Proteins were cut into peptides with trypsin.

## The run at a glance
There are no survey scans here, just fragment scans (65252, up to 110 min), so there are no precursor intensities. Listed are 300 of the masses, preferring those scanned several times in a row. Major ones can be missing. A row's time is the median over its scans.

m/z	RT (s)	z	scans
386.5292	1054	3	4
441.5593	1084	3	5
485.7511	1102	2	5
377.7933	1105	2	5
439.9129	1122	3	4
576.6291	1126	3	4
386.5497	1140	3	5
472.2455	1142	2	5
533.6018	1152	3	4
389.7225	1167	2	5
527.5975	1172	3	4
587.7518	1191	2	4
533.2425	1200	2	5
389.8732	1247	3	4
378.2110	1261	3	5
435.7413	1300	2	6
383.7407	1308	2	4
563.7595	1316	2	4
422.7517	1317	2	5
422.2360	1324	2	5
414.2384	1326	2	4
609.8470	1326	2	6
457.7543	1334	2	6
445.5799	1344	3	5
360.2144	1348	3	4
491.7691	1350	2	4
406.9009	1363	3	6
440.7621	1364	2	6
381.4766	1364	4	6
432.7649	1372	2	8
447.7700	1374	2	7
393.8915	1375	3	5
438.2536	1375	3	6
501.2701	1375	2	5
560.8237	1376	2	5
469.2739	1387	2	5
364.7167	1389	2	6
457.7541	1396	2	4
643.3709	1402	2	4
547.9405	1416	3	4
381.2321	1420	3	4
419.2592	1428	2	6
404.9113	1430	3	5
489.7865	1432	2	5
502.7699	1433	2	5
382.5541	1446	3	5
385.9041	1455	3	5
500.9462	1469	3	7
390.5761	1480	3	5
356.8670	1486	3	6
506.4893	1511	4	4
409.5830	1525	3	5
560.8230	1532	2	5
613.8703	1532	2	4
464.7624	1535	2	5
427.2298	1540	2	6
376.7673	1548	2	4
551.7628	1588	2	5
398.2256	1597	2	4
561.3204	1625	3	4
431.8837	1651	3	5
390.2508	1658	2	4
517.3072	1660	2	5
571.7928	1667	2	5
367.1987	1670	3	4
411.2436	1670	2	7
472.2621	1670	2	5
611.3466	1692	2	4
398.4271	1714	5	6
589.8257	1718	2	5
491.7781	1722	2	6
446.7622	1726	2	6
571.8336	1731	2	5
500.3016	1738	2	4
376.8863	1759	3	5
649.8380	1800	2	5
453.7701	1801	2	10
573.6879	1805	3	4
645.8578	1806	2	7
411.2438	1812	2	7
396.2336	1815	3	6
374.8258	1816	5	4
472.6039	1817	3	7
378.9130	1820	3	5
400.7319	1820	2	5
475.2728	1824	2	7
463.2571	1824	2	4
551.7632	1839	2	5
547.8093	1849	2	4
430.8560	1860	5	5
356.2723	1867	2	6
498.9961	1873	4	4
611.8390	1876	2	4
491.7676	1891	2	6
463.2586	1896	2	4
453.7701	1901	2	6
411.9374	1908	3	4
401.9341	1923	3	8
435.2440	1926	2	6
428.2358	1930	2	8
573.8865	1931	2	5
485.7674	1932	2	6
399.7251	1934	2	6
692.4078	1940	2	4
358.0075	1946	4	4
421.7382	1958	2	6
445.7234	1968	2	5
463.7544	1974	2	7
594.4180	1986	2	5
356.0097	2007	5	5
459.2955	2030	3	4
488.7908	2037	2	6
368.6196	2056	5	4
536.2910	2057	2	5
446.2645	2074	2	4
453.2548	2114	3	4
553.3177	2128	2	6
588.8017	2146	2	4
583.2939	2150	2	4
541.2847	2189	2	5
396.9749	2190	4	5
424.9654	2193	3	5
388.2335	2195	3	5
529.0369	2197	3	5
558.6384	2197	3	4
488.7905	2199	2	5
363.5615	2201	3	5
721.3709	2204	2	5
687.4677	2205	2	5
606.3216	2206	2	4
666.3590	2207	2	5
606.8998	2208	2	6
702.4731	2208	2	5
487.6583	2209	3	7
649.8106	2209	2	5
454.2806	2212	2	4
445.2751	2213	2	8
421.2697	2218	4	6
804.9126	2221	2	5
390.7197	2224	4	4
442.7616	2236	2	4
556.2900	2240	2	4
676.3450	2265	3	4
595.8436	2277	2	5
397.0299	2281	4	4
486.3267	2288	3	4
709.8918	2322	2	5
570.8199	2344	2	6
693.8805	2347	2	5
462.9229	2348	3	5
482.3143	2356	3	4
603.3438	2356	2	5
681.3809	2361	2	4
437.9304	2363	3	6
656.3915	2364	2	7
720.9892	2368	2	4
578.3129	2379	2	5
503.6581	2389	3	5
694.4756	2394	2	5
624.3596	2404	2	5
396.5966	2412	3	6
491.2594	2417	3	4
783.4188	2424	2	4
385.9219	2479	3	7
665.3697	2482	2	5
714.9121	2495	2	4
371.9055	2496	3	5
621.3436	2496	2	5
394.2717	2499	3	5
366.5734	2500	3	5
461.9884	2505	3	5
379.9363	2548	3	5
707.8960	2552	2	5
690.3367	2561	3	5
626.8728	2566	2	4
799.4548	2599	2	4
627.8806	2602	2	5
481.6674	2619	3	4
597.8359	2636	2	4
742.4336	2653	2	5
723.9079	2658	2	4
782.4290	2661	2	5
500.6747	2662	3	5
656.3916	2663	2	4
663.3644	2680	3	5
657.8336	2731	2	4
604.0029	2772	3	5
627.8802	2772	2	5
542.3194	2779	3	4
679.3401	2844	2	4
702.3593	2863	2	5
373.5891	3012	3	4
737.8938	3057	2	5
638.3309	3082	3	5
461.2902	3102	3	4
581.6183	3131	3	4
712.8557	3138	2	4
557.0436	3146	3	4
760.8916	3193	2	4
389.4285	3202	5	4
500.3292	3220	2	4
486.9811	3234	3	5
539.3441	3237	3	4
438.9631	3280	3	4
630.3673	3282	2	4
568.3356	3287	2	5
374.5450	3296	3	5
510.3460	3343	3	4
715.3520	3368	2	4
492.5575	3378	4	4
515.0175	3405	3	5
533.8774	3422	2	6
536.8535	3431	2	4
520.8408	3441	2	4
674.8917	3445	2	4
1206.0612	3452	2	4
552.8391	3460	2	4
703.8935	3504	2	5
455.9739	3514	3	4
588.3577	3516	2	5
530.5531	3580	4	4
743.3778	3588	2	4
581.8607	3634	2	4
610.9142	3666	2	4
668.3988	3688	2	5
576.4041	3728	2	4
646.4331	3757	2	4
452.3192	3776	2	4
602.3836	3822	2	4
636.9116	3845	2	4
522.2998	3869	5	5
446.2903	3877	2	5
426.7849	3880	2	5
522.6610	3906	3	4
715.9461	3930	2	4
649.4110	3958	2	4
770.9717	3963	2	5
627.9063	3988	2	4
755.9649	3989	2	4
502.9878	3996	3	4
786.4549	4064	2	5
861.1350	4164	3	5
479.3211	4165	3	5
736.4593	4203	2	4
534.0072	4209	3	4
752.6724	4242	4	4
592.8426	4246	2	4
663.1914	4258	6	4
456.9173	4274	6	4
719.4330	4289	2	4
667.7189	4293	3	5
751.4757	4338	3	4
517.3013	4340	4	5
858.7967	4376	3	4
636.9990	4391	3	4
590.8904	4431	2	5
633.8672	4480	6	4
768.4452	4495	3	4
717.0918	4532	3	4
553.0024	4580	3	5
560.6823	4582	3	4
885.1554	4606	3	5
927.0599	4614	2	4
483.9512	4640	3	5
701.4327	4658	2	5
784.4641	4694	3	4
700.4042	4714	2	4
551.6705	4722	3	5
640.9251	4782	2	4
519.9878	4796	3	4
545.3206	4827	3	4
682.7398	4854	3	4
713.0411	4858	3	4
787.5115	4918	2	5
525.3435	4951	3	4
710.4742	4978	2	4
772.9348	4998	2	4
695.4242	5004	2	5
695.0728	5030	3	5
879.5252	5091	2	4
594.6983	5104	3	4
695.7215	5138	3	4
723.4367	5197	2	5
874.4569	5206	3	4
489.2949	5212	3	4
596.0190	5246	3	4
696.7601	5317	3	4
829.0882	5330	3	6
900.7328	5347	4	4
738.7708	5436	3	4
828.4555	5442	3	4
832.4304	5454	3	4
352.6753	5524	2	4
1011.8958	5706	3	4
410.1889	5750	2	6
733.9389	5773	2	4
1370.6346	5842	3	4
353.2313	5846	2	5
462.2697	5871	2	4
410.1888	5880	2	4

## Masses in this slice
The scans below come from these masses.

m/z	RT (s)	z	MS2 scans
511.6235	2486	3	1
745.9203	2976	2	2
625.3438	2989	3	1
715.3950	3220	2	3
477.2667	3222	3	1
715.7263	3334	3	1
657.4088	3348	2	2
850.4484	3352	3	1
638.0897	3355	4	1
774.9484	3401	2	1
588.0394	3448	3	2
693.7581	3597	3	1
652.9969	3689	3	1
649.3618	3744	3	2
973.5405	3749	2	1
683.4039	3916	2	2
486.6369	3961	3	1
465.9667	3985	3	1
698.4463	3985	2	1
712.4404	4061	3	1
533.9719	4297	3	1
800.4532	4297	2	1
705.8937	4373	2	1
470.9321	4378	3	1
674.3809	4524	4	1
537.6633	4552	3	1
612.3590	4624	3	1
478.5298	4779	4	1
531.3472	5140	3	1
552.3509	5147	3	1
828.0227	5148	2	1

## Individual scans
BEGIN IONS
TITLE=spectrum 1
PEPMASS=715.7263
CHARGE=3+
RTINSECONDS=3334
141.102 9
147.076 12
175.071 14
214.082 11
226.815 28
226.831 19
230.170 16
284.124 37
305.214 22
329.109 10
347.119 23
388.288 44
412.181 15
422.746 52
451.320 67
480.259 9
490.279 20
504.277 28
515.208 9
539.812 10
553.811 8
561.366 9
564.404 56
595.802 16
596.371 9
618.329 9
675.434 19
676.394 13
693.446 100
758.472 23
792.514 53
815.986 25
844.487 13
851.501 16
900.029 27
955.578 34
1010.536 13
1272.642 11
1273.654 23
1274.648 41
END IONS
Possible sequences:
1. SSGDPADQK(tmtpro)YVELK(tmtpro)	0.99
Peak annotations: {"y(3)": 693.446, "y(1)": 451.320, "y(2)": 564.404, "y(4)": 792.514, "internal DPA": 284.124, "y(5)": 955.578, "y(10)++": 900.029, "y(8)++": 815.986, "y(7)++": 758.472, "b(4)": 347.119, "intact tag": 305.214, "y(3)-H2O": 675.434, "b(9)++": 595.802, "y(9)++": 851.501, "internal PADQ": 412.181, "b(2)": 175.071, "internal PADQK(tmtpro)": 844.487, "internal DQK(tmtpro)": 676.394, "a(2)": 147.076, "b(3)-H2O": 214.082, "b(4)-H2O": 329.109, "b(6)": 515.208, "internal QK(tmtpro)": 561.366, "internal K(tmtpro)Y": 596.371}

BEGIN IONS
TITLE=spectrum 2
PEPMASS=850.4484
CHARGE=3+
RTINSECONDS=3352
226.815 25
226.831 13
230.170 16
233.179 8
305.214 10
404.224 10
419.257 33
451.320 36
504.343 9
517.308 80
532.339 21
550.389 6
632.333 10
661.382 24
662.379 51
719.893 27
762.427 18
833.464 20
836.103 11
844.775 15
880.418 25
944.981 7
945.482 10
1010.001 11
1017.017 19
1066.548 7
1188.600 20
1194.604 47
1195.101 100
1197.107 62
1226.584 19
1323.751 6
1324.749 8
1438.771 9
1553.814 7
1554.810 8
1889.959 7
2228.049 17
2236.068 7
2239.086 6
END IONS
Possible sequences:
1. (tmtpro)-NIETAYDDTTGK(tmtpro)DIQTR	0.99
Peak annotations: {"y(4)": 517.308, "y(9)++": 662.379, "b(1)": 419.257, "y(10)++": 719.893, "b(3)": 661.382, "b(2)": 532.339, "b(5)": 833.464, "b(13)++": 1017.017, "b(8)": 1226.584, "b(4)": 762.427, "precursor-NH3+++": 844.775, "intact tag": 305.214, "y(3)": 404.224, "y(14)++ isotope": 945.482, "y(5)": 632.333, "a(2)": 504.343, "y(10)": 1438.771, "y(9) isotope": 1324.749, "y(11) isotope": 1554.810, "y(14)++": 944.981, "y(11)": 1553.814, "y(9)": 1323.751}

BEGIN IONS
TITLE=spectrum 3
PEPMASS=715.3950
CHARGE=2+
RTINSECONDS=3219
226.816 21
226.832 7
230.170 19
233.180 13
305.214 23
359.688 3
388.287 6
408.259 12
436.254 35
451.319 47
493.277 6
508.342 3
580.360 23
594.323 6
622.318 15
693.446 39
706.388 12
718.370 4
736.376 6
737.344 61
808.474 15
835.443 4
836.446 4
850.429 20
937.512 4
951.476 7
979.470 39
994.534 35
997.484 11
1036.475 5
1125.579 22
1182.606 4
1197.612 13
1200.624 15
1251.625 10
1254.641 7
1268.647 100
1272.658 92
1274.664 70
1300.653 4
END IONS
Possible sequences:
1. (tmtpro)-MGEDLEK(tmtpro)	0.99
Peak annotations: {"b(4)": 737.344, "y(1)": 451.319, "y(3)": 693.446, "b(6)": 979.470, "y(6)": 994.534, "b(1)": 436.254, "y(2)": 580.360, "intact tag": 305.214, "b(5)": 850.429, "b(3)": 622.318, "y(4)": 808.474, "a(1)": 408.259, "precursor-H2O++": 706.388, "a(6)": 951.476, "b(2)": 493.277, "a(3)": 594.323, "y(5)": 937.512}

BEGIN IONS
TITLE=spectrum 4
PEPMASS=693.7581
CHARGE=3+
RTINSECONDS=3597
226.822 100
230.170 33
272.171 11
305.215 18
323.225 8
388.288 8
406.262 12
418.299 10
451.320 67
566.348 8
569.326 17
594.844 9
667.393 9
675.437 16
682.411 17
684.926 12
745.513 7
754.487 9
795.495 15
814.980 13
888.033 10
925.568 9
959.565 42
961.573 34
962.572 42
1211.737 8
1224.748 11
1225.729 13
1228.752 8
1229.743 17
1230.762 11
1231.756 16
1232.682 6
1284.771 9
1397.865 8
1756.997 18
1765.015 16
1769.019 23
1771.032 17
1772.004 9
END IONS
Possible sequences:
1. (tmtpro)-TYILANK(tmtpro)TDK(tmtpro)	0.99
Peak annotations: {"y(1)": 451.320, "b(6)-H2O": 962.572, "intact tag": 305.215, "b(2)": 569.326, "b(3)": 682.411, "b(4)": 795.495, "b(9)++": 814.980, "b(1)": 406.262, "y(3)": 667.393, "y(6)": 1284.771, "y(7)": 1397.865, "y(2)": 566.348}

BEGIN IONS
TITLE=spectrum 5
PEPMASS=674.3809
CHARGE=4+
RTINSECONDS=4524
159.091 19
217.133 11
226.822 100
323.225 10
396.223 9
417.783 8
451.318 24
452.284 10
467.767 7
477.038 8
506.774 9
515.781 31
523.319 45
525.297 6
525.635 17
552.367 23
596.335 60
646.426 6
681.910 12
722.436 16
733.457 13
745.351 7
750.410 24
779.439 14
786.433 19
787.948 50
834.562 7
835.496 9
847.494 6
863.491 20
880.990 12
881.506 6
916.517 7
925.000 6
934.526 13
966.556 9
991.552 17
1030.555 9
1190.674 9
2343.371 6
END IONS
Possible sequences:
1. (tmtpro)-FAPLNSWPDNVSLDK(tmtpro)ARR	0.90
Peak annotations: {"y(11)++": 787.948, "b(2)": 523.319, "Imm-W": 159.091, "y(11)+++": 525.635, "y(11)-NH3++": 779.439, "b(6)": 934.526, "b(4)": 733.457, "y(9)++": 681.910, "y(12)++": 880.990, "b(1)": 452.284, "internal APLN": 396.223, "y(4)++": 417.783, "b(6)-H2O": 916.517, "y(4)": 834.562, "b(5)": 847.494}
Probably co-isolated: (tmtpro)-YGAPGLQPFSM(ox)TK(tmtpro), 3+, precursor 674.37. Ions: y(1) 451.318, b(2) 525.297, y(2) 552.367, b(3) 596.335, b(5) 750.410, y(4) 786.433, b(6) 863.491, b(7) 991.552, y(6) 1030.555

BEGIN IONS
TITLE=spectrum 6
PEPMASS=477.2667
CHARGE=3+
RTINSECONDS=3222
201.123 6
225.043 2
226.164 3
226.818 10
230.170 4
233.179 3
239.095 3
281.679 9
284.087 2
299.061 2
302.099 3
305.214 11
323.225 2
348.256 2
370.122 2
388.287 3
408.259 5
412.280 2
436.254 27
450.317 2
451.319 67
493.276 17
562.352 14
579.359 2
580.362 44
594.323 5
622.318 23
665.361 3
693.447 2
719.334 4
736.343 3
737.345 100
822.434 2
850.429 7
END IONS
The same neutral mass as scan 3, at another charge and at about the same time. The peaks in common include that scan's b(1), b(2), b(3), b(4), b(5), y(1), y(2) and y(3).
Possible sequences:
1. (tmtpro)-MGEDLEK(tmtpro)	0.99
Peak annotations: {"b(4)": 737.345, "y(1)": 451.319, "y(2)": 580.362, "b(1)": 436.254, "b(3)": 622.318, "b(2)": 493.276, "y(2)-H2O": 562.352, "intact tag": 305.214, "y(2)-H2O++": 281.679, "b(5)": 850.429, "a(1)": 408.259, "a(3)": 594.323, "b(4)-H2O": 719.334, "internal GED": 302.099, "y(1)++": 226.164, "y(3)": 693.447, "internal GED-H2O": 284.087, "a(5)": 822.434}

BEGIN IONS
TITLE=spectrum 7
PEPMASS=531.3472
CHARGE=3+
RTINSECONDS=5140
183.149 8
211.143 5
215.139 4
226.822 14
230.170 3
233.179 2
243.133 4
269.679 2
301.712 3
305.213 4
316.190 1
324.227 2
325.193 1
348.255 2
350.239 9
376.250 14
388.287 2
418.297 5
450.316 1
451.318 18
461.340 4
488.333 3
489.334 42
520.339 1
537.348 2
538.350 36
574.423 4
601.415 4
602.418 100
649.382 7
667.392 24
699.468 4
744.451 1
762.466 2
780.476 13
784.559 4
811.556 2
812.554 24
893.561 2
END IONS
Possible sequences:
1. (tmtpro)-AILPILESK(tmtpro)	0.99
Peak annotations: {"b(3)": 602.418, "b(2)": 489.334, "y(2)": 538.350, "y(3)": 667.392, "b(5)": 812.554, "y(1)": 451.318, "b(1)": 376.250, "y(4)": 780.476, "internal LP-CO": 183.149, "y(3)-H2O": 649.382, "internal LP": 211.143, "a(5)": 784.559, "a(2)": 461.340, "b(4)": 699.468, "internal LE": 243.133, "a(3)": 574.423, "internal LE-CO": 215.139, "intact tag": 305.213, "y(4)-H2O": 762.466, "y(2)++": 269.679, "internal ILP": 324.227, "y(5)": 893.561, "a(1)": 348.255, "y(2)-H2O": 520.339, "y(3)-H2O++": 325.193}

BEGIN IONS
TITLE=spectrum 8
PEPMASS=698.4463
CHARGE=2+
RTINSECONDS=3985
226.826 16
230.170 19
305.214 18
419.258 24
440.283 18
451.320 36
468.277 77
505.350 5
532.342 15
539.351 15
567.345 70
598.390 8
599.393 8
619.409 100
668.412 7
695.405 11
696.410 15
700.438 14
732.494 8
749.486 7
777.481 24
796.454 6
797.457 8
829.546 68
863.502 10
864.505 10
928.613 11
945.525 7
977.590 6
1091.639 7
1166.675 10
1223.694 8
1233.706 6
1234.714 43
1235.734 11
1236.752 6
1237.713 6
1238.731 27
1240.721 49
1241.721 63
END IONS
Possible sequences:
1. (tmtpro)-YVPLPAK(tmtpro)	0.99
Peak annotations: {"y(3)": 619.409, "b(1)": 468.277, "b(2)": 567.345, "y(5)": 829.546, "y(1)": 451.320, "b(4)": 777.481, "intact tag": 305.214, "a(1)": 440.283, "a(2)": 539.351, "y(6)": 928.613, "y(4)": 732.494, "a(4)": 749.486}

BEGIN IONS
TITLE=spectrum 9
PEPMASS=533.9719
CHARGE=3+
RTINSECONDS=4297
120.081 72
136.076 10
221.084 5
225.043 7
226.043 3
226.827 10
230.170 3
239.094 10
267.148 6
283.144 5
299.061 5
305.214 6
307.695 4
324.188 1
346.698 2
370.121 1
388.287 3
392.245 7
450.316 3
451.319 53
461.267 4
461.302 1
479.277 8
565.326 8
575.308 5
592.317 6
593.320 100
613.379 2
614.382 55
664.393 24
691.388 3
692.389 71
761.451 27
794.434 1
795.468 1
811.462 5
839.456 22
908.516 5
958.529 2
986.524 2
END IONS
Possible sequences:
1. (tmtpro)-SSNVFFYK(tmtpro)	0.99
Peak annotations: {"b(3)": 593.320, "Imm-F": 120.081, "b(4)": 692.389, "y(2)": 614.382, "y(1)": 451.319, "y(3)": 761.451, "a(4)": 664.393, "b(5)": 839.456, "Imm-Y": 136.076, "a(3)": 565.326, "b(2)": 479.277, "b(1)": 392.245, "intact tag": 305.214, "a(5)": 811.462, "y(4)": 908.516, "b(3)-H2O": 575.308, "y(2)++": 307.695, "b(2)-H2O": 461.267, "a(6)": 958.529, "b(6)": 986.524}

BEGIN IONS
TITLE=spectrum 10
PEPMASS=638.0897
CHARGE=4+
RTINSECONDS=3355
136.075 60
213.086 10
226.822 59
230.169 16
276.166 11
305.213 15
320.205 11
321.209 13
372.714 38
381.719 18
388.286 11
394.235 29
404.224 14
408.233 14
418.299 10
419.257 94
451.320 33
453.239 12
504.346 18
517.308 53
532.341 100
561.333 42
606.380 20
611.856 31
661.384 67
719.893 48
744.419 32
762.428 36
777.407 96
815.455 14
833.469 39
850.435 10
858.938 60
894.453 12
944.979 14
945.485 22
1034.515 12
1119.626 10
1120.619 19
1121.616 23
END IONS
Same neutral mass as scan 2, at another charge and at about the same time. Shared peaks include that scan's b(2), b(3), b(4), b(5), y(3), y(4), y(10)++ and y(14)++.
Possible sequences:
1. (tmtpro)-NIETAYDDTTGK(tmtpro)DIQTR	0.99
Peak annotations: {"b(2)": 532.341, "y(11)++": 777.407, "b(1)": 419.257, "b(3)": 661.384, "Imm-Y": 136.075, "y(12)++": 858.938, "y(4)": 517.308, "y(10)++": 719.893, "y(7)++": 561.333, "b(5)": 833.469, "b(4)": 762.428, "b(4)-H2O": 744.419, "y(8)++": 611.856, "y(14)++ isotope": 945.485, "a(2)": 504.346, "intact tag": 305.213, "y(14)++": 944.979, "b(5)-H2O": 815.455, "y(3)": 404.224, "y(13)++": 894.453, "y(2)": 276.166}

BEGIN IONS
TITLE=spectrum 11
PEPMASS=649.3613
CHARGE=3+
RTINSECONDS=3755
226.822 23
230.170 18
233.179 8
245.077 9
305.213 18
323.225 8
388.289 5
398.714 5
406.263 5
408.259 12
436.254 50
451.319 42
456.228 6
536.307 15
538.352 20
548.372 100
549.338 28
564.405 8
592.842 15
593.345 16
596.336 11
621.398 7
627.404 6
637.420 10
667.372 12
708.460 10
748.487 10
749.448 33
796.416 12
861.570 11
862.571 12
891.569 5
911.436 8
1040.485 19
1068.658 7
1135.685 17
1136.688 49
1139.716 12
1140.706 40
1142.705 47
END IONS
Possible sequences:
1. (tmtpro)-AGYAEDEVVAVSK(tmtpro)	0.99
Peak annotations: {"y(1)": 451.319, "y(2)": 538.352, "b(7)": 1040.485, "intact tag": 305.213, "b(5)": 796.416, "b(4)": 667.372, "b(3)": 596.336, "y(3)": 637.420, "y(4)": 708.460, "b(6)": 911.436}

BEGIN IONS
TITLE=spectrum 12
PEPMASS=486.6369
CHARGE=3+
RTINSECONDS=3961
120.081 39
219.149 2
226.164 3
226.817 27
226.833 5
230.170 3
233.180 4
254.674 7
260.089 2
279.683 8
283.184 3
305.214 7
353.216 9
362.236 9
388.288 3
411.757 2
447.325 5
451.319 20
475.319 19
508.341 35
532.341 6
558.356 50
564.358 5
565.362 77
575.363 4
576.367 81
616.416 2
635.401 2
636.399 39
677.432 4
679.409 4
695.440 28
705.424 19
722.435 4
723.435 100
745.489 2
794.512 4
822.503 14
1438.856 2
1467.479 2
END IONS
Possible sequences:
1. (tmtpro)-GITFVAGGK(tmtpro)	0.99
Peak annotations: {"b(4)": 723.435, "b(3)": 576.367, "y(3)": 565.362, "b(3)-H2O": 558.356, "Imm-F": 120.081, "y(4)": 636.399, "y(2)": 508.341, "a(4)": 695.440, "y(1)": 451.319, "b(4)-H2O": 705.424, "b(2)": 475.319, "b(5)": 822.503, "b(1)": 362.236, "intact tag": 305.214, "y(2)++": 254.674, "a(2)": 447.325, "a(5)": 794.512, "y(3)++": 283.184, "y(1)++": 226.164}

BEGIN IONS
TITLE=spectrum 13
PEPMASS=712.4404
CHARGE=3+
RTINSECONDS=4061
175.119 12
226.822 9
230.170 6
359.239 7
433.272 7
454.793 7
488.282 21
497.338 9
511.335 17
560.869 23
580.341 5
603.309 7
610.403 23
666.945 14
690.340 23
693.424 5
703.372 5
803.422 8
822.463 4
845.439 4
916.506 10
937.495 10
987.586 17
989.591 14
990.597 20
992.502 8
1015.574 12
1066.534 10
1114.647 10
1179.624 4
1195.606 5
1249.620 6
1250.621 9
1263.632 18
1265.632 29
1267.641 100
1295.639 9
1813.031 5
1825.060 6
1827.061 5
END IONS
Possible sequences:
1. (tmtpro)-GK(tmtpro)NIVVIIPSTTER	0.98
Peak annotations: {"y(6)": 690.340, "b(6)++": 610.403, "b(5)++": 560.869, "b(4)++": 511.335, "b(7)++": 666.945, "y(1)": 175.119, "y(9)": 1015.574, "y(8)": 916.506, "y(10)": 1114.647, "y(7)": 803.422, "b(3)++": 454.793}
Probably co-isolated: (tmtpro)-QFLEDELAR, 2+, precursor 712.89. Ions: y(3) 359.239, y(4) 488.282, b(2) 580.341, y(5) 603.309, b(3) 693.424, b(4) 822.463, y(7) 845.439, b(5) 937.495, y(8) 992.502, b(6) 1066.534, b(7) 1179.624

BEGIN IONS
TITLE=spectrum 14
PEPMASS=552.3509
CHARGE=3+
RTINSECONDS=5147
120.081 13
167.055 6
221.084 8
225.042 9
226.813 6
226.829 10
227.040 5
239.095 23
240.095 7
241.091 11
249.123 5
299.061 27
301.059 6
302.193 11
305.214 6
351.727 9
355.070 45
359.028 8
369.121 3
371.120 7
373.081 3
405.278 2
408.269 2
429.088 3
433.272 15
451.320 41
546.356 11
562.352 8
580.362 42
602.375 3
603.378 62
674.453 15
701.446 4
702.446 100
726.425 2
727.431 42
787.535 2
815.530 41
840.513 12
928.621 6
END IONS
Possible sequences:
1. (tmtpro)-QLGVILFEK(tmtpro)	0.99
Peak annotations: {"b(4)": 702.446, "b(3)": 603.378, "y(2)": 580.362, "y(3)": 727.431, "y(1)": 451.320, "b(5)": 815.530, "b(1)": 433.272, "a(4)": 674.453, "Imm-F": 120.081, "y(4)": 840.513, "b(2)": 546.356, "y(2)-H2O": 562.352, "b(6)": 928.621, "intact tag": 305.214, "a(5)": 787.535, "a(1)": 405.278}

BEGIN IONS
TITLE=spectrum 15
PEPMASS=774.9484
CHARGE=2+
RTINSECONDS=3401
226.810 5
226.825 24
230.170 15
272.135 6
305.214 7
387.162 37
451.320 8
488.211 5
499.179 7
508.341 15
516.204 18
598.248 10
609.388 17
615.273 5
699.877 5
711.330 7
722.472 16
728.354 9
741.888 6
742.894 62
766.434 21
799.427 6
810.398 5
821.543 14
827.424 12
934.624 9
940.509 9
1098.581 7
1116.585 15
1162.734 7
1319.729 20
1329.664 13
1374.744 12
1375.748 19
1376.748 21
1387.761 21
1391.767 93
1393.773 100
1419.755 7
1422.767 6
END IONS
Possible sequences:
1. RDDEVIVLTGK(tmtpro)	0.99
Peak annotations: {"b(3)": 387.162, "precursor-NH3++": 766.434, "b(4)": 516.204, "y(3)": 609.388, "y(4)": 722.472, "y(2)": 508.341, "y(5)": 821.543, "b(7)": 827.424, "b(5)-NH3": 598.248, "y(6)": 934.624, "b(8)": 940.509, "b(6)": 728.354, "y(1)": 451.320, "b(6)-NH3": 711.330, "b(10)": 1098.581, "intact tag": 305.214, "y(8)": 1162.734, "b(4)-NH3": 499.179, "a(7)": 799.427, "b(2)": 272.135, "b(5)": 615.273, "a(4)": 488.211, "b(7)-NH3": 810.398}

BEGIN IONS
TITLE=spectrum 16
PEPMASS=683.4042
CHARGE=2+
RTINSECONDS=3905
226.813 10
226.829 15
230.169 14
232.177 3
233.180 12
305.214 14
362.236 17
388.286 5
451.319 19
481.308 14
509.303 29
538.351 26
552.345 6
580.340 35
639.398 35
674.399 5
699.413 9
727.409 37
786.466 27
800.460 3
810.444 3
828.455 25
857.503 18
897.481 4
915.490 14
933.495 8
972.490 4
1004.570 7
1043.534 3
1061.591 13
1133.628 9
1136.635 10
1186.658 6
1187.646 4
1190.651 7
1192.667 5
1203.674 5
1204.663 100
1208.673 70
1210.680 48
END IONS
Possible sequences:
1. (tmtpro)-GFAFTSK(tmtpro)	0.99
Peak annotations: {"b(4)": 727.409, "y(3)": 639.398, "b(3)": 580.340, "b(2)": 509.303, "y(4)": 786.466, "y(2)": 538.351, "b(5)": 828.455, "y(1)": 451.319, "y(5)": 857.503, "b(1)": 362.236, "b(6)": 915.490, "a(2)": 481.308, "intact tag": 305.214, "a(4)": 699.413, "y(6)": 1004.570, "a(3)": 552.345, "precursor-H2O++": 674.399, "b(6)-H2O": 897.481, "b(5)-H2O": 810.444, "a(5)": 800.460}

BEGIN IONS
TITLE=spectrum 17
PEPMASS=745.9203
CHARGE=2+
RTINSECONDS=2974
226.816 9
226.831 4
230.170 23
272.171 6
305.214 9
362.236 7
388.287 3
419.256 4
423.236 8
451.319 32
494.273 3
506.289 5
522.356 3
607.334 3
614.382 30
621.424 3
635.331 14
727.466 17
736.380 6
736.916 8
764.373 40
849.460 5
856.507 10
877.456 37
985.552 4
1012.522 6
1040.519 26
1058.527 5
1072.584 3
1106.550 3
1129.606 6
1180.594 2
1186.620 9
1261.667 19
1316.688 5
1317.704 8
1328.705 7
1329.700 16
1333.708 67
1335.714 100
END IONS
Possible sequences:
1. (tmtpro)-GGSEELYK(tmtpro)	0.99
Peak annotations: {"b(5)": 764.373, "b(6)": 877.456, "y(1)": 451.319, "y(2)": 614.382, "b(7)": 1040.519, "y(3)": 727.466, "b(4)": 635.331, "y(4)": 856.507, "intact tag": 305.214, "precursor-H2O++": 736.916, "b(1)": 362.236, "a(5)": 736.380, "a(7)": 1012.522, "y(7)": 1129.606, "a(6)": 849.460, "b(3)": 506.289, "b(2)": 419.256, "y(5)": 985.552, "y(6)": 1072.584, "a(4)": 607.334}

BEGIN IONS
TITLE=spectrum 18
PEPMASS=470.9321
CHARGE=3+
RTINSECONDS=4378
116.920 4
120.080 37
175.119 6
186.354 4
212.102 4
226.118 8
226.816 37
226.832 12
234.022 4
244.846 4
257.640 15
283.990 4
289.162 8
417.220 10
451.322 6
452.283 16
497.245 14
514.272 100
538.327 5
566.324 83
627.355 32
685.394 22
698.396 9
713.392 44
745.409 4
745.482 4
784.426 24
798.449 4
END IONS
Possible sequences:
1. (tmtpro)-FNFALPQNR	0.99
Peak annotations: {"y(4)": 514.272, "b(2)": 566.324, "b(3)": 713.392, "Imm-F": 120.080, "y(5)": 627.355, "b(4)": 784.426, "a(3)": 685.394, "b(1)": 452.283, "y(4)++": 257.640, "y(4)-NH3": 497.245, "y(3)": 417.220, "y(6)": 698.396, "y(2)": 289.162, "internal PQ": 226.118, "y(1)": 175.119, "a(2)": 538.327}

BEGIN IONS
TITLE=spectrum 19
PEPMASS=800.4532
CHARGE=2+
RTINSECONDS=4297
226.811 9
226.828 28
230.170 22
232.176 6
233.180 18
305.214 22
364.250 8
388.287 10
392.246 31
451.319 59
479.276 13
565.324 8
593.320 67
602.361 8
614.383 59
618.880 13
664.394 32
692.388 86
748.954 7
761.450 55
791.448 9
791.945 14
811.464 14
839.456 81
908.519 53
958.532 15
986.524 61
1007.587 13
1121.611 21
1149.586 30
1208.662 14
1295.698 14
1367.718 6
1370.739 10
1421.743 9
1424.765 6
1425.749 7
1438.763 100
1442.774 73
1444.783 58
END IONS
Same neutral mass as scan 9, in a different charge state and at about the same time. Shared peaks include scan 9's b(3), b(4), b(5), b(6), y(1), y(2), y(3) and y(4).
Possible sequences:
1. (tmtpro)-SSNVFFYK(tmtpro)	0.99
Peak annotations: {"b(4)": 692.388, "b(5)": 839.456, "b(3)": 593.320, "b(6)": 986.524, "y(1)": 451.319, "y(2)": 614.383, "y(3)": 761.450, "y(4)": 908.519, "a(4)": 664.394, "b(1)": 392.246, "b(7)": 1149.586, "intact tag": 305.214, "a(6)": 958.532, "precursor-NH3++": 791.945, "a(5)": 811.464, "y(7)": 1208.662, "b(2)": 479.276, "y(5)": 1007.587, "precursor-H2O++": 791.448, "a(3)": 565.324, "a(1)": 364.250}

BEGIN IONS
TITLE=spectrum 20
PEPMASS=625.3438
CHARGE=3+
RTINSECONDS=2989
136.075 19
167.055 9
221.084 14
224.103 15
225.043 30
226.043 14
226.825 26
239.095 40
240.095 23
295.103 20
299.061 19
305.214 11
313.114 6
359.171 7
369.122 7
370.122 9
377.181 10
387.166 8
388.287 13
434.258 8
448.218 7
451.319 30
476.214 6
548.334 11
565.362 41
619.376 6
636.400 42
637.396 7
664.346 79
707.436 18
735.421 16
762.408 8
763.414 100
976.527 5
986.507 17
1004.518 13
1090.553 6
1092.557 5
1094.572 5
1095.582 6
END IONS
Possible sequences:
1. (tmtpro)-ETEVPGSYAANK(tmtpro)	0.99
Peak annotations: {"b(4)": 763.414, "b(3)": 664.346, "y(3)": 636.400, "y(2)": 565.362, "y(1)": 451.319, "Imm-Y": 136.075, "y(4)": 707.436, "b(7)-H2O": 986.507, "a(4)": 735.421, "b(7)": 1004.518, "y(2)-NH3": 548.334, "intact tag": 305.214, "b(1)": 434.258, "internal PGSYA": 476.214, "y(3)-NH3": 619.376, "y(8)-NH3 isotope": 1095.582, "y(8)-NH3": 1094.572, "a(7)": 976.527}

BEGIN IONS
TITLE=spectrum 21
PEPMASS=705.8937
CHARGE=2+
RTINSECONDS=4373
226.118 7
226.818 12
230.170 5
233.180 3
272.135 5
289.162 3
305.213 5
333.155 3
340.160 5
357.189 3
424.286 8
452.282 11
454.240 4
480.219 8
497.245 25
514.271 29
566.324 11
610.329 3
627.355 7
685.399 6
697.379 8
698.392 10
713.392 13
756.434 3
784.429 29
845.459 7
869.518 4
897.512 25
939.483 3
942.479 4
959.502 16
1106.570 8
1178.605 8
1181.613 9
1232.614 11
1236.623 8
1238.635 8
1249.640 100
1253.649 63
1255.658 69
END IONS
Same neutral mass as scan 18, at another charge and at about the same time. Recurring here: scan 18's b(1), b(2), b(3), b(4), y(2), y(4), y(5) and y(6).
Possible sequences:
1. (tmtpro)-FNFALPQNR	0.99
Peak annotations: {"b(4)": 784.429, "y(4)": 514.271, "b(5)": 897.512, "y(4)-NH3": 497.245, "y(8)": 959.502, "b(3)": 713.392, "b(1)": 452.282, "b(2)": 566.324, "y(6)": 698.392, "precursor-NH3++": 697.379, "a(1)": 424.286, "y(7)": 845.459, "y(5)": 627.355, "a(3)": 685.399, "y(2)-NH3": 272.135, "intact tag": 305.213, "internal PQN": 340.160, "y(8)-NH3": 942.479, "a(5)": 869.518, "y(2)": 289.162, "a(4)": 756.434, "internal NFA": 333.155, "y(5)-NH3": 610.329}

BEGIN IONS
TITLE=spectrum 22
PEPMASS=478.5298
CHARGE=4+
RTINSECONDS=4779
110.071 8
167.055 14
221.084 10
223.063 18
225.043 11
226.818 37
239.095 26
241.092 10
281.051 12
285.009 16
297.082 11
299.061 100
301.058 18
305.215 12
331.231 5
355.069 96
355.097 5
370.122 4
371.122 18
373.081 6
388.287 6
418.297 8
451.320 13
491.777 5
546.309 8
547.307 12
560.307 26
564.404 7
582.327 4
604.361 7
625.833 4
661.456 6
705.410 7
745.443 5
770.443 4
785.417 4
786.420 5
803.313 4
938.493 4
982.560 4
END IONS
Possible sequences: not identified

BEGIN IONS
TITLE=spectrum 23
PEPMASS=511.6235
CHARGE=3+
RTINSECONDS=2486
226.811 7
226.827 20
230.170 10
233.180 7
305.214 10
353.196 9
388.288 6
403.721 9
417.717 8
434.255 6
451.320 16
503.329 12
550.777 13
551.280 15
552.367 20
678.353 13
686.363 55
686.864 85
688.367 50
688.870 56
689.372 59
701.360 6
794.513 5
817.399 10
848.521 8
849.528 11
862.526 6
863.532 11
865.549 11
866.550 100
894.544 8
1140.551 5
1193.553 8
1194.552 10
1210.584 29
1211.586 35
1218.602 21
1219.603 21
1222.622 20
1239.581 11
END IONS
Possible sequences:
1. (tmtpro)-ERDEFTK(tmtpro)	0.90
Peak annotations: {"y(2)": 552.367, "y(1)": 451.320, "b(4)-NH3": 817.399, "intact tag": 305.214, "b(3)++": 353.196, "b(4)++": 417.717, "b(1)": 434.255}

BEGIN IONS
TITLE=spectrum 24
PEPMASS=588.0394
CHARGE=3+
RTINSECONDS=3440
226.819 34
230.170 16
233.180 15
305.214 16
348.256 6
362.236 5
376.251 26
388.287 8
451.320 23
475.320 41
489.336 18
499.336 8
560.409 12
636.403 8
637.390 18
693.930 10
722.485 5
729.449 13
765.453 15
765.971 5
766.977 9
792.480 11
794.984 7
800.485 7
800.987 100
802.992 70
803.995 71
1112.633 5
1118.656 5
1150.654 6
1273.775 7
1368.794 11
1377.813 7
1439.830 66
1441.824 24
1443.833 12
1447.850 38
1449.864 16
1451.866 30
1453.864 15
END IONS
Possible sequences:
1. (tmtpro)-AIFENK(tmtpro)K(tmtpro)	0.99
Peak annotations: {"b(1)": 376.251, "y(1)": 451.320, "b(2)": 489.336, "y(5)++": 637.390, "intact tag": 305.214, "b(4)": 765.453, "y(6)++": 693.930, "y(3)++": 499.336, "b(3)": 636.403, "y(5)": 1273.775, "a(1)": 348.256}

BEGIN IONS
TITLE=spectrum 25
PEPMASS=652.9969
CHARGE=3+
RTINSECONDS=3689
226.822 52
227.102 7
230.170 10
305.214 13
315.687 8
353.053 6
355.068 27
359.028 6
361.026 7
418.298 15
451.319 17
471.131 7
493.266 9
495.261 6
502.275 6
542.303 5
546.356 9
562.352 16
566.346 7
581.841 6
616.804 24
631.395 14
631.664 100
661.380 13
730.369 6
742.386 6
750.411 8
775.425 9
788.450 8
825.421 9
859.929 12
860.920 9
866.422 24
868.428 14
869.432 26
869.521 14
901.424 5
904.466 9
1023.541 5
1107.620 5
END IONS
Possible sequences:
1. (tmtpro)-LQDNEFM(ox)EALRDR	0.90
Peak annotations: {"precursor-CH4SO+++": 631.664, "b(1)": 418.298, "intact tag": 305.214, "b(3)": 661.380, "b(5)": 904.466, "b(4)": 775.425, "b(11)-H2O++": 825.421, "b(2)": 546.356, "y(5)++": 315.687, "y(6)-NH3": 742.386, "y(4)-NH3": 542.303}

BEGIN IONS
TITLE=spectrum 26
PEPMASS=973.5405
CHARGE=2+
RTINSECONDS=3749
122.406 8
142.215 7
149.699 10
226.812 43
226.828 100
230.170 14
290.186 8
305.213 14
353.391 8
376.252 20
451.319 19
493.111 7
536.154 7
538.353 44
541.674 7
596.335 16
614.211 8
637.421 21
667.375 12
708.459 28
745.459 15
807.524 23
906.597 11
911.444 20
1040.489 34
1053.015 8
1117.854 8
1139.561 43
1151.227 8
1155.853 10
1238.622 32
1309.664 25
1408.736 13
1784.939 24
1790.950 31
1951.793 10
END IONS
The same neutral mass as scan 11, in a different charge state and at about the same time. The peaks in common include that scan's b(3), b(4), b(6), b(7), y(1), y(2), y(3) and y(4).
Possible sequences:
1. (tmtpro)-AGYAEDEVVAVSK(tmtpro)	0.99
Peak annotations: {"y(2)": 538.353, "b(8)": 1139.561, "b(7)": 1040.489, "b(9)": 1238.622, "y(4)": 708.459, "b(10)": 1309.664, "y(5)": 807.524, "y(3)": 637.421, "b(1)": 376.252, "b(6)": 911.444, "y(1)": 451.319, "b(3)": 596.335, "intact tag": 305.213, "b(11)": 1408.736, "b(4)": 667.375, "y(6)": 906.597}

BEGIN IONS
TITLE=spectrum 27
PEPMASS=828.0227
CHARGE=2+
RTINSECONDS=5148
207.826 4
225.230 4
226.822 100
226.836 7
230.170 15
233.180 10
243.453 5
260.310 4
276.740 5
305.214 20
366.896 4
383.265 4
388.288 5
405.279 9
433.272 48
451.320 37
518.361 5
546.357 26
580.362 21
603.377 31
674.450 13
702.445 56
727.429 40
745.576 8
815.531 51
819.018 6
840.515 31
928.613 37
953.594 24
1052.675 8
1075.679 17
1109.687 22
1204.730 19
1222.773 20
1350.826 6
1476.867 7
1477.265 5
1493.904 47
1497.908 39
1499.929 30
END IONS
The same neutral mass as scan 14, in a different charge state and at about the same time. Recurring here: scan 14's b(3), b(4), b(5), b(6), y(1), y(2), y(3) and y(4).
Possible sequences:
1. (tmtpro)-QLGVILFEK(tmtpro)	0.99
Peak annotations: {"b(4)": 702.445, "b(5)": 815.531, "b(1)": 433.272, "y(3)": 727.429, "y(1)": 451.320, "b(6)": 928.613, "b(3)": 603.377, "y(4)": 840.515, "b(2)": 546.357, "y(5)": 953.594, "y(7)": 1109.687, "y(2)": 580.362, "y(8)": 1222.773, "intact tag": 305.214, "b(8)": 1204.730, "b(7)": 1075.679, "a(4)": 674.450, "a(1)": 405.279, "y(6)": 1052.675, "precursor-H2O++": 819.018, "a(2)": 518.361, "internal LGVI": 383.265}

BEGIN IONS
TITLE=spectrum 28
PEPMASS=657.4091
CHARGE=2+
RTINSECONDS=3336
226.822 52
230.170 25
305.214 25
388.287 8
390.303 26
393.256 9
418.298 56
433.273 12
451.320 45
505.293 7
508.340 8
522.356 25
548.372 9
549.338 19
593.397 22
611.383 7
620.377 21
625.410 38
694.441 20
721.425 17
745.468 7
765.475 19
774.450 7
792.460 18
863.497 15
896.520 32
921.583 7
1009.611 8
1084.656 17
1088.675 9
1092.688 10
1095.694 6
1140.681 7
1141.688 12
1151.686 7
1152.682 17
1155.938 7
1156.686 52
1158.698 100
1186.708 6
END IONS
Possible sequences:
1. (tmtpro)-IMATAAK(tmtpro)	0.99
Peak annotations: {"b(1)": 418.298, "y(1)": 451.320, "y(6)": 896.520, "a(1)": 390.303, "y(2)": 522.356, "intact tag": 305.214, "y(3)": 593.397, "b(3)": 620.377, "y(4)": 694.441, "y(5)": 765.475, "b(2)": 549.338, "b(5)": 792.460, "b(4)": 721.425, "b(6)": 863.497, "b(5)-H2O": 774.450}

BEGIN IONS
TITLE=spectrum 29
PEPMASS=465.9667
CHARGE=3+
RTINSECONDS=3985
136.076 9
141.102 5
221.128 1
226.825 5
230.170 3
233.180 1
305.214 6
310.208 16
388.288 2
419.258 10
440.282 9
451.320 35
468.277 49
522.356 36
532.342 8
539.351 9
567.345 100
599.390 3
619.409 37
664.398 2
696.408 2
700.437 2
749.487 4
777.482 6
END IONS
Same neutral mass as scan 8, in a different charge state and at about the same time. Recurring here: scan 8's b(1), b(2), b(4), y(1) and y(3).
Possible sequences:
1. (tmtpro)-YVPLPAK(tmtpro)	0.99
Peak annotations: {"b(2)": 567.345, "b(1)": 468.277, "y(3)": 619.409, "y(2)": 522.356, "y(1)": 451.320, "y(3)++": 310.208, "a(1)": 440.282, "a(2)": 539.351, "Imm-Y": 136.076, "b(4)": 777.482, "intact tag": 305.214, "a(4)": 749.487, "b(3)": 664.398}

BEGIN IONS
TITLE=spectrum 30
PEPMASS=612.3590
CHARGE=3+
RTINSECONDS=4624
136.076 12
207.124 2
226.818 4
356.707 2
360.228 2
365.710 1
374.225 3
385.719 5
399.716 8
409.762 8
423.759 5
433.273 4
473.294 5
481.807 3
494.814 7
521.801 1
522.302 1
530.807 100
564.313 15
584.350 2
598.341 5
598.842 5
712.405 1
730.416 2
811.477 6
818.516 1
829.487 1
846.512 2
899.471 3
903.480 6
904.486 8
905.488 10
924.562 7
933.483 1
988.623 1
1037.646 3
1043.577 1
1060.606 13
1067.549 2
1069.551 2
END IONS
Possible sequences:
1. (tmtpro)-GAMPHLLGGLPQIAR	0.90
Peak annotations: {"b(3)": 564.313, "b(5)++": 399.716, "y(9)": 924.562, "y(8)": 811.477, "b(2)": 433.273, "y(10)": 1037.646, "y(5)": 584.350}

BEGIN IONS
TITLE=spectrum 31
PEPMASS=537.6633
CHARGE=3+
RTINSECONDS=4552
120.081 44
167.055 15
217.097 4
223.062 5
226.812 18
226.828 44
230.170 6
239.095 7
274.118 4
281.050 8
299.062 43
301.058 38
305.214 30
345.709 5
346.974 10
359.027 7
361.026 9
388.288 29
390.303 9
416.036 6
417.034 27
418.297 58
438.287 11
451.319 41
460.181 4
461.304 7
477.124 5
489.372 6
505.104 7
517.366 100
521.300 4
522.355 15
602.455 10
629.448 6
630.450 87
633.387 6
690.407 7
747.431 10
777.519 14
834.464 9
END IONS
Possible sequences:
1. (tmtpro)-IVIFSGGE(-h2o)AK(tmtpro)	0.85
Peak annotations: {"b(2)": 517.366, "b(3)": 630.450, "b(1)": 418.297, "Imm-F": 120.081, "y(1)": 451.319, "intact tag": 305.214, "y(2)": 522.355, "b(4)": 777.519, "y(5)": 747.431, "a(3)": 602.455, "a(1)": 390.303, "y(6)": 834.464, "y(4)": 690.407, "y(3)": 633.387, "a(2)": 489.372, "y(4)++": 345.709}

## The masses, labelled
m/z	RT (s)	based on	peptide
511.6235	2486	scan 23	(tmtpro)-ERDEFTK(tmtpro)
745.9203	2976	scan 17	(tmtpro)-GGSEELYK(tmtpro)
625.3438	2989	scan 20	(tmtpro)-ETEVPGSYAANK(tmtpro)
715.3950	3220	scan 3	(tmtpro)-MGEDLEK(tmtpro)
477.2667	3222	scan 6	(tmtpro)-MGEDLEK(tmtpro)
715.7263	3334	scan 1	SSGDPADQK(tmtpro)YVELK(tmtpro)
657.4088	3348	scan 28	(tmtpro)-IMATAAK(tmtpro)
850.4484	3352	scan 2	(tmtpro)-NIETAYDDTTGK(tmtpro)DIQTR
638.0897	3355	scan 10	(tmtpro)-NIETAYDDTTGK(tmtpro)DIQTR
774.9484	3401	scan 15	RDDEVIVLTGK(tmtpro)
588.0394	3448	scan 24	(tmtpro)-AIFENK(tmtpro)K(tmtpro)
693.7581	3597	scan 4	(tmtpro)-TYILANK(tmtpro)TDK(tmtpro)
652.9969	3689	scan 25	(tmtpro)-LQDNEFM(ox)EALRDR
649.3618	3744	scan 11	(tmtpro)-AGYAEDEVVAVSK(tmtpro)
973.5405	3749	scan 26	(tmtpro)-AGYAEDEVVAVSK(tmtpro)
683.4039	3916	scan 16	(tmtpro)-GFAFTSK(tmtpro)
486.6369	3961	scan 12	(tmtpro)-GITFVAGGK(tmtpro)
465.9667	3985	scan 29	(tmtpro)-YVPLPAK(tmtpro)
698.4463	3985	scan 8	(tmtpro)-YVPLPAK(tmtpro)
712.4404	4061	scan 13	(tmtpro)-GK(tmtpro)NIVVIIPSTTER
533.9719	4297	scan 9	(tmtpro)-SSNVFFYK(tmtpro)
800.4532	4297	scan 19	(tmtpro)-SSNVFFYK(tmtpro)
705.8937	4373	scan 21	(tmtpro)-FNFALPQNR
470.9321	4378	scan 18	(tmtpro)-FNFALPQNR
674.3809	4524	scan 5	(tmtpro)-FAPLNSWPDNVSLDK(tmtpro)ARR
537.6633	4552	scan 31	(tmtpro)-IVIFSGGE(-h2o)AK(tmtpro)
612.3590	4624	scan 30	(tmtpro)-GAMPHLLGGLPQIAR
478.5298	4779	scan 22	unknown
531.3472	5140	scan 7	(tmtpro)-AILPILESK(tmtpro)
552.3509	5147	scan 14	(tmtpro)-QLGVILFEK(tmtpro)
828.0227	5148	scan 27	(tmtpro)-QLGVILFEK(tmtpro)